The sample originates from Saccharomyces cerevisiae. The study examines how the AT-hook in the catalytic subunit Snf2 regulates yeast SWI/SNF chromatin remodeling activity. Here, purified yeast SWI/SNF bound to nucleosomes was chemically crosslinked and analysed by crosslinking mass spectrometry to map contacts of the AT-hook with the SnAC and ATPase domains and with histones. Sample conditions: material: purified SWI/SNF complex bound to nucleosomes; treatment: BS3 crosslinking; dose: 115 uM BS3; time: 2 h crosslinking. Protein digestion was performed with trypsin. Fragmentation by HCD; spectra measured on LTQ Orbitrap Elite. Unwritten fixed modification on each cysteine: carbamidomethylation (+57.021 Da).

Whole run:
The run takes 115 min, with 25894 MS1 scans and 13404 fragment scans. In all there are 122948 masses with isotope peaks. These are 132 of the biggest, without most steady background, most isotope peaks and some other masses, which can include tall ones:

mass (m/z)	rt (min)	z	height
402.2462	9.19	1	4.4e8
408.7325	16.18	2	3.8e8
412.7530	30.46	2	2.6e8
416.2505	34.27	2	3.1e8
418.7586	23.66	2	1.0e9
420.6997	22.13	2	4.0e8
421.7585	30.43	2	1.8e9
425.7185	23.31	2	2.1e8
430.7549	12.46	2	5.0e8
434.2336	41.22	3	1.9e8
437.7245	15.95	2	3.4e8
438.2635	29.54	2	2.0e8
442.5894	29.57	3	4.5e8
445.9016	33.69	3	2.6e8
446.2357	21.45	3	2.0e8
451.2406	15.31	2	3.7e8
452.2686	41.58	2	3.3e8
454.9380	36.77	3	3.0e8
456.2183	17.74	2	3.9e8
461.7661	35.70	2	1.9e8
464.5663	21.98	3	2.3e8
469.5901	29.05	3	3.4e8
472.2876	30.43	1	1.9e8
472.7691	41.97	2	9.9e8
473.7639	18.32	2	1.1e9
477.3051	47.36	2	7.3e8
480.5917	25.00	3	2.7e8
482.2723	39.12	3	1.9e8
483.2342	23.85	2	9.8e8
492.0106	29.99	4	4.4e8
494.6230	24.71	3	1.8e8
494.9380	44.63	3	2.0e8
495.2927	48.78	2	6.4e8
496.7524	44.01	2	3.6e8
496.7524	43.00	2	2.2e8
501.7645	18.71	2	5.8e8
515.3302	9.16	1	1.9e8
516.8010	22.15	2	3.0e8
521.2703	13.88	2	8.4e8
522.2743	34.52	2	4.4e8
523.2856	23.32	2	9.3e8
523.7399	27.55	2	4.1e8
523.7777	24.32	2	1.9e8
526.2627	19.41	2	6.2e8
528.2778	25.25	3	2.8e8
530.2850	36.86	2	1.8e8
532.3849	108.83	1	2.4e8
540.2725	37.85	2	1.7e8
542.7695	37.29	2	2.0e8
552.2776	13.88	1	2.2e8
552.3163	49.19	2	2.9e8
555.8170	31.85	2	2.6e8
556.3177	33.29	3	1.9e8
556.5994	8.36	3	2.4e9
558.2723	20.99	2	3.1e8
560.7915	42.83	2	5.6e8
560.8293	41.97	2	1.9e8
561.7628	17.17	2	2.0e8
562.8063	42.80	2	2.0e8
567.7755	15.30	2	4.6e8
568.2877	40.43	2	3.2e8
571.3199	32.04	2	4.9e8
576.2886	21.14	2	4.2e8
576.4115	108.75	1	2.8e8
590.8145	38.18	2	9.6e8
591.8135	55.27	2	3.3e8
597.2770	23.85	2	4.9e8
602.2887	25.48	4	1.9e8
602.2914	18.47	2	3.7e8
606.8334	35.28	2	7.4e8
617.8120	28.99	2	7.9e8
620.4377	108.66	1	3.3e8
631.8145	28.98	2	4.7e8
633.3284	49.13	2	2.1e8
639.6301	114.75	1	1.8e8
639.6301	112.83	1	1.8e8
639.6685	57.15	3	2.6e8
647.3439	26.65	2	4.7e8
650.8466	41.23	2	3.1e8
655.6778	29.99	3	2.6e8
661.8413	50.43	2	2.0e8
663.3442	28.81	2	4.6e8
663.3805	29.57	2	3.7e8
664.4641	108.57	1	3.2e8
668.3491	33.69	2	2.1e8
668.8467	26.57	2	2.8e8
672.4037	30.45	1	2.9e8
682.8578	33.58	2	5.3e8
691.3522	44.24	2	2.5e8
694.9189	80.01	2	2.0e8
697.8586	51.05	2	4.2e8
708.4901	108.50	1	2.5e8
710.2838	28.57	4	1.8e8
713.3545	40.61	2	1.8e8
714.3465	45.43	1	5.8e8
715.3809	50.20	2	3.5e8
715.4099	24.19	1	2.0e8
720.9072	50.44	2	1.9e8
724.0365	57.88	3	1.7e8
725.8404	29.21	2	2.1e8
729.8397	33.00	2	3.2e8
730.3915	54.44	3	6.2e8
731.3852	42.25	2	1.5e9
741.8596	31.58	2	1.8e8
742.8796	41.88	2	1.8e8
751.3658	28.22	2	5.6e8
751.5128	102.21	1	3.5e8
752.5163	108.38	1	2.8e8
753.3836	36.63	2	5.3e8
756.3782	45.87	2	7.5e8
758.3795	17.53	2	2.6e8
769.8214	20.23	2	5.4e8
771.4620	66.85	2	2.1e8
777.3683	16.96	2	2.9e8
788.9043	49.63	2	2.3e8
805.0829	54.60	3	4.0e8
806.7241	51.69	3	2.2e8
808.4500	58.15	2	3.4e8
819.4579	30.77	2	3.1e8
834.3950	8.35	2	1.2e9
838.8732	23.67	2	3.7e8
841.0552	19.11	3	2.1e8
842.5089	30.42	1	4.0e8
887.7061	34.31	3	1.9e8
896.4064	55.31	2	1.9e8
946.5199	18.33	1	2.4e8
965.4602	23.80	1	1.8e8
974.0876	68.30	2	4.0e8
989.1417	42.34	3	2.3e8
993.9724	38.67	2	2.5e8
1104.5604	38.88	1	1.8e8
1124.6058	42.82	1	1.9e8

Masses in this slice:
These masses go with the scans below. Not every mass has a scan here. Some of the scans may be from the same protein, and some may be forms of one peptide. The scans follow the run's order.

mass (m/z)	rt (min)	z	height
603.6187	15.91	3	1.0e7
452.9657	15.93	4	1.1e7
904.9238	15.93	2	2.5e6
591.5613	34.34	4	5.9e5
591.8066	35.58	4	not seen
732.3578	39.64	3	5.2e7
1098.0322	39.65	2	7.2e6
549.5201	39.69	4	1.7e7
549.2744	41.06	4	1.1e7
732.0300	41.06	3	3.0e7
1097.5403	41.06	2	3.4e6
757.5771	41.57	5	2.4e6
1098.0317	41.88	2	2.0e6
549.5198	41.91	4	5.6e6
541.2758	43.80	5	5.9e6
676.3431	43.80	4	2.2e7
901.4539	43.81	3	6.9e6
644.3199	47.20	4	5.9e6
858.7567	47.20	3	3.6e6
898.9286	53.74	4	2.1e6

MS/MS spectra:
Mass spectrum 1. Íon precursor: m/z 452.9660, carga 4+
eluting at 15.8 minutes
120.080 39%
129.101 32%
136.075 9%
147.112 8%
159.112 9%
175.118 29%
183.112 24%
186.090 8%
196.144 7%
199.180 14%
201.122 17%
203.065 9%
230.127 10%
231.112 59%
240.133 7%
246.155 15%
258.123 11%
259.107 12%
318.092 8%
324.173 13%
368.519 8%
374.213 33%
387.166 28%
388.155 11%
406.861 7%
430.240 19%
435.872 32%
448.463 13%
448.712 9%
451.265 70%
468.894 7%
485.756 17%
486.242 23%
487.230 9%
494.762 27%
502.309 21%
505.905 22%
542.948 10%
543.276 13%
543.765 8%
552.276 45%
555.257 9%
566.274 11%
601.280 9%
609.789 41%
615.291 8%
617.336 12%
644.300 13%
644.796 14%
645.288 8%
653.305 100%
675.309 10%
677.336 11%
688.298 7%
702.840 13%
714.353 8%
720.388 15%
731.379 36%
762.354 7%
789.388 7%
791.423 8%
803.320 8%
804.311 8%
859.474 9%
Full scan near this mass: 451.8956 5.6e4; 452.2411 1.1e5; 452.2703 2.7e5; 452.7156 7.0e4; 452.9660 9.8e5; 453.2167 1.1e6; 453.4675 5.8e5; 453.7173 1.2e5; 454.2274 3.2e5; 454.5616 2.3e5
Hits: {"QFEVSDDEKNDKQAR": "99%"}
Source protein: Transcription regulatory protein SNF2 (SNF2, P22082)
What each peak is:
120.080: immonium F
175.118: y1
203.065: internal SD
246.155: y2
258.123: b2-18
259.107: b2-17
318.092: internal SDD
368.519: y9^3
374.213: y3
387.166: b3-18
406.861: y10^3
430.240: y7^2
435.872: y11^3
448.463: precursor-18^4
448.712: precursor-17^4
468.894: y12^3
485.756: y8-18^2
494.762: y8^2
502.309: y4
543.765: y9-17^2
552.276: y9^2
601.280: y10-17^2
609.789: y10^2
617.336: y5
644.300: y11-18^2
644.796: y11-17^2
653.305: y11^2
688.298: b6-18
702.840: y12^2
714.353: y6-17
731.379: y6
803.320: b7-18
804.311: b7-17
859.474: y7

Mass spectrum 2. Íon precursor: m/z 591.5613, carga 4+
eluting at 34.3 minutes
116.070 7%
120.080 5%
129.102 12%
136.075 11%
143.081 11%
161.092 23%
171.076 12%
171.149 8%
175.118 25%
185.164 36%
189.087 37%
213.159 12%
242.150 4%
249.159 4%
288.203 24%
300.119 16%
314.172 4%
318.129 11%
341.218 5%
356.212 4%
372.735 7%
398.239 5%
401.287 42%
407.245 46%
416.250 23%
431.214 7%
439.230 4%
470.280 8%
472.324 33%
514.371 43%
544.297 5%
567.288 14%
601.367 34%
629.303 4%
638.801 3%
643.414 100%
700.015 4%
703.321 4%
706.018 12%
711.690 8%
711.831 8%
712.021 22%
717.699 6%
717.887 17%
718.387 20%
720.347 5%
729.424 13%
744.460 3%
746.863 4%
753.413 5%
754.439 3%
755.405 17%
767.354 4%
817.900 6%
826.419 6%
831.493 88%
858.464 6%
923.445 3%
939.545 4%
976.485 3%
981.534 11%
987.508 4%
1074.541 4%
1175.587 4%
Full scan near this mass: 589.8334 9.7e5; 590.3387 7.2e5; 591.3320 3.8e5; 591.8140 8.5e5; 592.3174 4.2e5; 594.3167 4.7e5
Hits: {"VIQAGKFDNKSTSEEQEALLR": "99%"}
Source protein: Transcription regulatory protein SNF2 (SNF2, P22082)
What each peak is:
120.080: immonium F
175.118: y1
185.164: a2
213.159: b2
288.203: y2
300.119: internal TSE-18
314.172: internal EAL
318.129: internal TSE
341.218: b3
356.212: y6-18^2
401.287: y3
472.324: y4
601.367: y5
717.699: y19^3
729.424: y6
817.900: b15^2
858.464: y7
976.485: y17^2
987.508: y8
1074.541: y9
1175.587: y10

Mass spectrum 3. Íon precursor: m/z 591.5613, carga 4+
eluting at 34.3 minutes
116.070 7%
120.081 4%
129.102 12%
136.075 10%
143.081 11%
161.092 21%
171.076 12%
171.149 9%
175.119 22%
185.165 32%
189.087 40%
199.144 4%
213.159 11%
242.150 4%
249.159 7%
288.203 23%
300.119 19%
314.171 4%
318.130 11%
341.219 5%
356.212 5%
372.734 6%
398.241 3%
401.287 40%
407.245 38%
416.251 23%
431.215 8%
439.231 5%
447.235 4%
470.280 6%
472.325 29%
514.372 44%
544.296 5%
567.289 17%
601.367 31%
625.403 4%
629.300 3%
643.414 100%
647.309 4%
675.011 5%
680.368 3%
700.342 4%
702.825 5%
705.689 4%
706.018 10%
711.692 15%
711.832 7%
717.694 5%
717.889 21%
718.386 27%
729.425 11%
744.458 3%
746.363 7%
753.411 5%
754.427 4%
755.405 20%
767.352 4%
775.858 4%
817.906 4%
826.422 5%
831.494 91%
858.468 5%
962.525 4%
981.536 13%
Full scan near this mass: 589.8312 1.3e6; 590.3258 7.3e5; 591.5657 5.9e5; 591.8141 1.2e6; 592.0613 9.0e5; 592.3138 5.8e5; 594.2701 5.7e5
Same precursor as scan 2 and at about the same time. Shared peaks include that scan's y1, y2, y3, y4, y5, y6, y7 and y19^3.
Hits: {"VIQAGKFDNKSTSEEQEALLR": "90%"}
Source protein: Transcription regulatory protein SNF2 (SNF2, P22082)
What each peak is:
120.081: immonium F
175.119: y1
185.165: a2
213.159: b2
288.203: y2
300.119: internal TSE-18
314.171: internal EAL
318.130: internal TSE
341.219: b3
356.212: y6-18^2
401.287: y3
472.325: y4
601.367: y5
675.011: y18^3
717.694: y19^3
729.425: y6
817.906: b15^2
858.468: y7

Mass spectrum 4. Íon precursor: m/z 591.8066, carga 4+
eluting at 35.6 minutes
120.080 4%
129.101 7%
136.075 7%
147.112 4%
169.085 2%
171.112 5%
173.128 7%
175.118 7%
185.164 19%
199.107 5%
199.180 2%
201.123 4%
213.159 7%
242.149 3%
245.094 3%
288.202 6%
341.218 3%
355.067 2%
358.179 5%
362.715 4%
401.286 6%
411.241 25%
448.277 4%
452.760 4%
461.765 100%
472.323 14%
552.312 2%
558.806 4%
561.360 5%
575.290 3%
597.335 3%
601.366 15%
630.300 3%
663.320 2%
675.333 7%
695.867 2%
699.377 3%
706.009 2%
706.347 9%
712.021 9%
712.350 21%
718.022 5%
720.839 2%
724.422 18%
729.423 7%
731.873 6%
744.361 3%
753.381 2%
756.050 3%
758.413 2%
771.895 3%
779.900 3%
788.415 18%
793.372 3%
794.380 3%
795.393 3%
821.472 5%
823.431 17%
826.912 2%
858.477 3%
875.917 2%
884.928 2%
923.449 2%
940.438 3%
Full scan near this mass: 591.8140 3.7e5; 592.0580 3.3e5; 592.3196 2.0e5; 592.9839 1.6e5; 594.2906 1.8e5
Against scan 2, the neutral mass is about 0.98 Da heavier. Recurring here: scan 2's b3, y1, y2, y3, y4, y5, y6 and y7. Moved by the same mass, divided by the ion's charge: scan 2's y19^3 to 718.022.
Hits: {"VIQAGKFDN[+0.9840]KSTSEEQEALLR": "70%", "VIQAGKFDNKSTSEEQEALLR picked at isotope +1": "20%"}
Either deamidation, or the instrument picked a heavier isotope.
Source protein: Transcription regulatory protein SNF2 (SNF2, P22082)
What each peak is under the best match:
120.080: immonium F
175.118: y1
185.164: a2
213.159: b2
288.202: y2
341.218: b3
401.286: y3
472.323: y4
601.366: y5
675.333: y18^3
695.867: y12^2
718.022: y19^3
729.423: y6
744.361: y13-18^2
753.381: y13^2
858.477: y7
875.917: y15-17^2

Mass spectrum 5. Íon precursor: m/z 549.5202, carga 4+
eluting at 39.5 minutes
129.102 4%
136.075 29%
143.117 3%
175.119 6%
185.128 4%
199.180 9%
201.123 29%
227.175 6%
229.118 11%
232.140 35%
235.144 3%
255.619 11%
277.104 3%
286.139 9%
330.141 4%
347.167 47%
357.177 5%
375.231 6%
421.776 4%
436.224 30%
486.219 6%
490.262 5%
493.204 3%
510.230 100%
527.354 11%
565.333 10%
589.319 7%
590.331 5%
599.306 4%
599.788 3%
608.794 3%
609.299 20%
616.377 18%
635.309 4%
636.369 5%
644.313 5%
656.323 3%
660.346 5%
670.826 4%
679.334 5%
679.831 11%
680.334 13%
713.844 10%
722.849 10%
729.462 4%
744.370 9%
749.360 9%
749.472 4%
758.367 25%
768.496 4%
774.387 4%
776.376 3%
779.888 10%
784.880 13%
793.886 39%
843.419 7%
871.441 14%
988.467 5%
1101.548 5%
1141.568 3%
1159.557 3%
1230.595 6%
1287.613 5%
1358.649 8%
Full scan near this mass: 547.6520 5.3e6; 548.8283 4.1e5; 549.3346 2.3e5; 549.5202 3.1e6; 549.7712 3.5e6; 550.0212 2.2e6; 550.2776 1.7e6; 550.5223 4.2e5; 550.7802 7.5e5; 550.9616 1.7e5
Hits: {"DIGAELKREESESAAVYN[+0.9840]GR": "99%"}
Source protein: Transcription regulatory protein SNF2 (SNF2, P22082)
What each peak is:
136.075: immonium Y
175.119: y1
201.123: a2
229.118: b2
232.140: y2
255.619: y4^2
286.139: b3
330.141: y3-17
347.167: y3
357.177: b4
486.219: b5
493.204: y4-17
510.230: y4
599.306: b6
609.299: y5
656.323: y18^3
670.826: b12-17^2
679.334: b12^2
680.334: y6
713.844: b13-18^2
722.849: b13^2
749.360: b14-18^2
758.367: b14^2
784.880: b15-18^2
793.886: b15^2
843.419: b16^2

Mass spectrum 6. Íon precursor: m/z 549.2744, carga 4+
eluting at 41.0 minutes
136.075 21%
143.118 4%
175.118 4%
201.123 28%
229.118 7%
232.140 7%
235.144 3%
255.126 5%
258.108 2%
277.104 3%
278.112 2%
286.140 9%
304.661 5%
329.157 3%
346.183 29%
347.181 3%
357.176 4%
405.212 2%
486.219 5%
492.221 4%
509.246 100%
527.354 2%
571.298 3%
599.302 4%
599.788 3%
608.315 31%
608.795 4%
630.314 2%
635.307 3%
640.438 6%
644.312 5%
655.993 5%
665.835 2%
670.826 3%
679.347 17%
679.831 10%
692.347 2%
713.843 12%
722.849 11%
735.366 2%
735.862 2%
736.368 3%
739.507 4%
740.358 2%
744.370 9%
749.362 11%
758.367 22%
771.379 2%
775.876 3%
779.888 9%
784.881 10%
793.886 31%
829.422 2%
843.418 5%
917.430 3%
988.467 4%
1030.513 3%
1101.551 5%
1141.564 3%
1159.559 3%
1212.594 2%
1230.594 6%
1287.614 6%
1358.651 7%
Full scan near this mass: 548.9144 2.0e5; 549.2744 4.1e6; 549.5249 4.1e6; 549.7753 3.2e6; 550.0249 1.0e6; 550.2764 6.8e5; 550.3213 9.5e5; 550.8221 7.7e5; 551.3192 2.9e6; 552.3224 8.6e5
Against scan 5, this peptide measures about 0.98 Da lighter. Recurring here: that scan's b5, b6, b13^2, b14^2, b15^2, b16^2, y1 and y2. Moved by the same mass, divided by the ion's charge: that scan's y3 to 346.183, y4 to 509.246, y4^2 to 255.126, y5 to 608.315, y6 to 679.347.
Hits: {"DIGAELKREESESAAVYNGR": "99%"}
Source protein: Transcription regulatory protein SNF2 (SNF2, P22082)
What each peak is:
136.075: immonium Y
175.118: y1
201.123: a2
229.118: b2
232.140: y2
255.126: y4^2
258.108: internal GAE
278.112: internal YN
286.140: b3
304.661: y5^2
329.157: y3-17
346.183: y3
357.176: b4
405.212: internal AAVY
486.219: b5
492.221: y4-17
509.246: y4
571.298: b10^2
599.302: b6
608.315: y5
655.993: y18^3
670.826: b12-17^2
679.347: y6
713.843: b13-18^2
722.849: b13^2
749.362: b14-18^2
758.367: b14^2
784.881: b15-18^2
793.886: b15^2
843.418: b16^2

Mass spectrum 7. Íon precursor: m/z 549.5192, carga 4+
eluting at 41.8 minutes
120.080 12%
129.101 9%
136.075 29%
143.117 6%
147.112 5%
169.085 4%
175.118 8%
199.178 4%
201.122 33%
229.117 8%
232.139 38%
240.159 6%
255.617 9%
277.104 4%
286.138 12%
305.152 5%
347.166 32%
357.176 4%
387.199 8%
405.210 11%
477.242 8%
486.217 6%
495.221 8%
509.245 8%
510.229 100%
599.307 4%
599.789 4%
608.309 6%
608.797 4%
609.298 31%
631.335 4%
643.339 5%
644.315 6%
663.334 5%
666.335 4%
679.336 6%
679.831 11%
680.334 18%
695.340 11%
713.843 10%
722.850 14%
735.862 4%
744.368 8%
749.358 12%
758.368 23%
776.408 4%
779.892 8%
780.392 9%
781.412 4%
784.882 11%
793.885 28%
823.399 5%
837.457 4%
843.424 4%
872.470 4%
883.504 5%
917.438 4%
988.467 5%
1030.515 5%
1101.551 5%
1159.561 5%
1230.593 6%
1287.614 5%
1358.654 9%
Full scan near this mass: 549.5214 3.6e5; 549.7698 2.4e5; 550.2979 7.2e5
Same precursor as scan 5, but 2 min later. Shared peaks include that scan's b16^2, y1, y2, y3, y4, y4^2, y5 and y6.
Hits: {"DIGAELKREESESAAVYN[+0.9840]GR": "99%"}
Source protein: Transcription regulatory protein SNF2 (SNF2, P22082)
What each peak is:
136.075: immonium Y
175.118: y1
201.122: a2
229.117: b2
232.139: y2
255.617: y4^2
286.138: b3
305.152: y5^2
347.166: y3
357.176: b4
405.210: internal AAVY
486.217: b5
510.229: y4
599.307: b6
609.298: y5
679.336: b12^2
680.334: y6
713.843: b13-18^2
722.850: b13^2
749.358: b14-18^2
758.368: b14^2
784.882: b15-18^2
793.885: b15^2
843.424: b16^2
883.504: b8

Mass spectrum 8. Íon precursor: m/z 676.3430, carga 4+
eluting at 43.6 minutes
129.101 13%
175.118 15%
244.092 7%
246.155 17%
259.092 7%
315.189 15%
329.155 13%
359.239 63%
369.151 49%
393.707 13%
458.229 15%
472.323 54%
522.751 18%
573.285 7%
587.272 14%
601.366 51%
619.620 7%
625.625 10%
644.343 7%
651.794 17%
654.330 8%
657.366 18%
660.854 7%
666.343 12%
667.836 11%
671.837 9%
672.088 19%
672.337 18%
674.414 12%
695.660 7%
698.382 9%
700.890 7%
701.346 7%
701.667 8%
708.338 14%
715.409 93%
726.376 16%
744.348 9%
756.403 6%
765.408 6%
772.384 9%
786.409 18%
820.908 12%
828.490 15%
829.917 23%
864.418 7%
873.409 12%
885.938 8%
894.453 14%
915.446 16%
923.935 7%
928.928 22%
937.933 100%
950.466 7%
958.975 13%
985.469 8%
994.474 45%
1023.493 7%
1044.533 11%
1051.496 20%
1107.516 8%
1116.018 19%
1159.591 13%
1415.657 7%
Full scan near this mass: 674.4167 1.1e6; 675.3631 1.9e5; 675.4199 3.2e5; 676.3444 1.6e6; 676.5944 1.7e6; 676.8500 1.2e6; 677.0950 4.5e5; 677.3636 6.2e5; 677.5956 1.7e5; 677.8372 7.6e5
Hits: {"KRESGVEEEEELKDSEINEILAR": "99%"}
Source protein: Transcription regulatory protein SNF2 (SNF2, P22082)
What each peak is:
175.118: y1
244.092: internal NE
246.155: y2
259.092: internal EE
359.239: y3
393.707: b7^2
458.229: b8^2
472.323: y4
522.751: b9^2
587.272: b10^2
601.366: y5
625.625: b16^3
644.343: y11^2
651.794: b11^2
657.366: b6
671.837: precursor-18^4
672.088: precursor-17^4
672.337: precursor-17^4 iso1
698.382: y6-17
700.890: y12^2
708.338: b12^2
715.409: y6
744.348: b19^3
756.403: y13-18^2
765.408: y13^2
772.384: b13^2
786.409: b7
828.490: y7
873.409: b15^2
885.938: y15-17^2
894.453: y15^2
915.446: b8
928.928: b16-18^2
937.933: b16^2
950.466: y16-17^2
958.975: y16^2
985.469: b17-18^2
994.474: b17^2
1023.493: y17^2
1051.496: b18^2
1116.018: b19^2
1159.591: y10
1415.657: b12

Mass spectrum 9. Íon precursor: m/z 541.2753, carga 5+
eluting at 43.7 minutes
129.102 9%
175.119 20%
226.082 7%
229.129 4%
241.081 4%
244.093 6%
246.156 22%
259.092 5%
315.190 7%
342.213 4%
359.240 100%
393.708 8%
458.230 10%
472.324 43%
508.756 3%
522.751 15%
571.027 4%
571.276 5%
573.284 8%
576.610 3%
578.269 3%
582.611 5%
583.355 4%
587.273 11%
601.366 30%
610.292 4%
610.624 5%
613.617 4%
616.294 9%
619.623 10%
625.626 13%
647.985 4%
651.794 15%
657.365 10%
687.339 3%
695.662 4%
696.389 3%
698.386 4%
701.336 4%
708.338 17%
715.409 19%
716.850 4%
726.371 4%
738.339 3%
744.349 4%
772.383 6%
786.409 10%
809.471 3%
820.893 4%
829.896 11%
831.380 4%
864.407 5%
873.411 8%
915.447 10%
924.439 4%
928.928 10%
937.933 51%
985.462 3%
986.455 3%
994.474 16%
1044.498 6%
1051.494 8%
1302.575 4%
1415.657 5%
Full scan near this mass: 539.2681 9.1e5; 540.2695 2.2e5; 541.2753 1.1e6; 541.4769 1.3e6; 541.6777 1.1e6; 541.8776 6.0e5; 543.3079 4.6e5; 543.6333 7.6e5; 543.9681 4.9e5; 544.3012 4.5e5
The same neutral mass as scan 8, at another charge and at about the same time. The peaks in common include scan 8's b18^2, b19^3, y1, y2, y3, y4, y5 and y6.
Hits: {"KRESGVEEEEELKDSEINEILAR": "99%"}
Source protein: Transcription regulatory protein SNF2 (SNF2, P22082)
What each peak is:
175.119: y1
226.082: internal NE-18
229.129: y2-17
241.081: internal EE-18
244.093: internal NE
246.156: y2
259.092: internal EE
342.213: y3-17
359.240: y3
393.708: b7^2
458.230: b8^2
472.324: y4
522.751: b9^2
578.269: b10-18^2
582.611: b15^3
583.355: y5-18
587.273: b10^2
601.366: y5
625.626: b16^3
651.794: b11^2
657.365: b6
698.386: y6-17
701.336: b18^3
708.338: b12^2
715.409: y6
744.349: b19^3
772.383: b13^2
786.409: b7
820.893: b14-18^2
829.896: b14^2
864.407: b15-18^2
873.411: b15^2
915.447: b8
928.928: b16-18^2
937.933: b16^2
985.462: b17-18^2
994.474: b17^2
1044.498: b9
1051.494: b18^2
1302.575: b11
1415.657: b12

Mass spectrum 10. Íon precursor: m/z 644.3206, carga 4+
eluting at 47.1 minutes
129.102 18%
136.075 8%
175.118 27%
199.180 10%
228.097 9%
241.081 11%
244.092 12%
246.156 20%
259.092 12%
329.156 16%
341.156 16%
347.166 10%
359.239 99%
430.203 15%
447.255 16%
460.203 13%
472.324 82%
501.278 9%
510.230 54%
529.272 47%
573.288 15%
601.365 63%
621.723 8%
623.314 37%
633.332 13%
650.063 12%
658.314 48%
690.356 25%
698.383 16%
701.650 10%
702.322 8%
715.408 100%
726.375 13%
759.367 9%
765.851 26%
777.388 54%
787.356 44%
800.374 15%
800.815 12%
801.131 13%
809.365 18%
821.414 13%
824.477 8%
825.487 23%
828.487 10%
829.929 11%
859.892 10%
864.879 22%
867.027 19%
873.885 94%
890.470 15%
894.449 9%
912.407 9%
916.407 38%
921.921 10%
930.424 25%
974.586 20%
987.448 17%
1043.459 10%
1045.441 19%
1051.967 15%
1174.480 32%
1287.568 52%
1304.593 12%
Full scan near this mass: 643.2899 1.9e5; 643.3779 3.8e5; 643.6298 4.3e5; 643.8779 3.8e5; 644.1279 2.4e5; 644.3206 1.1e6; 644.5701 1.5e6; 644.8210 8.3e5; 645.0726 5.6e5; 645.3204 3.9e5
Relative to scan 9, this peptide measures about 128.09 Da lighter. Recurring here: scan 9's y1, y2, y3, y4, y5 and y6. Shifted by that mass: scan 9's b6 to 529.272 (b5 here), b7 to 658.314 (b6 here), b8 to 787.356 (b7 here), b9 to 916.407 (b8 here), b11 to 1174.480 (b10 here).
Hits: {"RESGVEEEEELKDSEINEILAR": "99%"}
Source protein: Transcription regulatory protein SNF2 (SNF2, P22082)
What each peak is:
175.118: y1
241.081: internal EE-18
244.092: internal NE
246.156: y2
259.092: internal EE
359.239: y3
430.203: b4
460.203: internal KDSE
472.324: y4
501.278: a5
529.272: b5
601.365: y5
658.314: b6
698.383: y6-17
701.650: b18^3
715.408: y6
765.851: b13^2
787.356: b7
809.365: b14^2
821.414: y14-17^2
828.487: y7
829.929: y14^2
864.879: b15-18^2
873.885: b15^2
894.449: y15^2
916.407: b8
921.921: b16-17^2
930.424: b16^2
987.448: b17^2
1043.459: b18-17^2
1045.441: b9
1051.967: b18^2
1174.480: b10
1287.568: b11

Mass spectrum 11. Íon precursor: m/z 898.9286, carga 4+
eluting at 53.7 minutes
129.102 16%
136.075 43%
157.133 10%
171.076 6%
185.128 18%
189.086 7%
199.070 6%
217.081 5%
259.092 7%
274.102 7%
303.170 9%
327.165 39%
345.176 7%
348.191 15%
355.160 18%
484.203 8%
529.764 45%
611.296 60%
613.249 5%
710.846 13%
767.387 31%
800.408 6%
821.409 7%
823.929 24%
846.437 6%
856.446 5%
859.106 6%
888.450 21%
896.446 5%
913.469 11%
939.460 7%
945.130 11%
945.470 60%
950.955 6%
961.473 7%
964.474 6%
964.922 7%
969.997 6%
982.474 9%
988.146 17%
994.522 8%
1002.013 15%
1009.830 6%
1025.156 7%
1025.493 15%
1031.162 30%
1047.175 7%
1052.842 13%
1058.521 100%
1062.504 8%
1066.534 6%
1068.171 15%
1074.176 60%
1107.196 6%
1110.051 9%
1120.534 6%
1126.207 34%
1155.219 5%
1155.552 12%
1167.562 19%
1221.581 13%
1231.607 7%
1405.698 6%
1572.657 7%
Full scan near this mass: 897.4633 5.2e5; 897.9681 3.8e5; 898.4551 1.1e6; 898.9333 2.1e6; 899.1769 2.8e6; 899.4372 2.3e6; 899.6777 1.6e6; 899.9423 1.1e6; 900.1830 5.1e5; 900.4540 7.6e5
Hits: {"ESGVEEEEELKDSEINEILARNDEEM[+15.9949]AVLTR": "99%"}
Source protein: Transcription regulatory protein SNF2 (SNF2, P22082)
What each peak is:
157.133: internal LA-28
185.128: internal LA
189.086: a2
199.070: b2-18
217.081: b2
259.092: internal EE
274.102: b3
355.160: b4-18
484.203: b5-18
613.249: b6-18
710.846: y12^2
767.387: y13^2
821.409: y21^3
823.929: y14^2
856.446: y15-64^2
859.106: y22^3
888.450: y15^2
913.469: y16-64^2
945.130: y24^3
945.470: y16^2
964.474: y8
964.922: b17-18^2
988.146: y25^3
1002.013: y17^2
1031.162: y26^3
1066.534: y18^2
1074.176: y27^3
1107.196: y28^3
1110.051: y19^2
1126.207: y29^3
1155.219: y30^3
1155.552: y30^3 iso1
1167.562: y20^2
1231.607: y21^2
1572.657: b14-18

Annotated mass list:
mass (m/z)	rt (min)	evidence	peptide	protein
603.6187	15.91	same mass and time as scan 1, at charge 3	QFEVSDDEKNDKQAR	SNF2
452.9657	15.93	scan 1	QFEVSDDEKNDKQAR	SNF2
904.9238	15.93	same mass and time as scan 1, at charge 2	QFEVSDDEKNDKQAR	SNF2
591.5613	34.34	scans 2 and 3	VIQAGKFDNKSTSEEQEALLR	SNF2
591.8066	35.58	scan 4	VIQAGKFDN[+0.9840]KSTSEEQEALLR (uncertain)	SNF2
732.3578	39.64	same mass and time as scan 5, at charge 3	DIGAELKREESESAAVYN[+0.9840]GR	SNF2
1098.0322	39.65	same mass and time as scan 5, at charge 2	DIGAELKREESESAAVYN[+0.9840]GR	SNF2
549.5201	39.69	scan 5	DIGAELKREESESAAVYN[+0.9840]GR	SNF2
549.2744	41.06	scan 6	DIGAELKREESESAAVYNGR	SNF2
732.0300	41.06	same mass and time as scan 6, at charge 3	DIGAELKREESESAAVYNGR	SNF2
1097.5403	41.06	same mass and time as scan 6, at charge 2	DIGAELKREESESAAVYNGR	SNF2
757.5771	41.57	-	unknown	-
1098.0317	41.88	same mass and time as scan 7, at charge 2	DIGAELKREESESAAVYN[+0.9840]GR	SNF2
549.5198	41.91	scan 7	DIGAELKREESESAAVYN[+0.9840]GR	SNF2
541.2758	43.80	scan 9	KRESGVEEEEELKDSEINEILAR	SNF2
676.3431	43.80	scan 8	KRESGVEEEEELKDSEINEILAR	SNF2
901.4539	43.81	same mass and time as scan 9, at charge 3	KRESGVEEEEELKDSEINEILAR	SNF2
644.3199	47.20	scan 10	RESGVEEEEELKDSEINEILAR	SNF2
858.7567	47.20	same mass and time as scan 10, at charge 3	RESGVEEEEELKDSEINEILAR	SNF2
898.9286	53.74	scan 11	ESGVEEEEELKDSEINEILARNDEEM[+15.9949]AVLTR	SNF2

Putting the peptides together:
- Scans 1, 2, 3, 4, 5, 6, 7, 8, 9, 10 and 11: 6 peptides of Transcription regulatory protein SNF2 (SNF2, P22082). These scans cover residues 1235-1255, 1267-1299, 1330-1349 and 1371-1385 of its 1703 residues.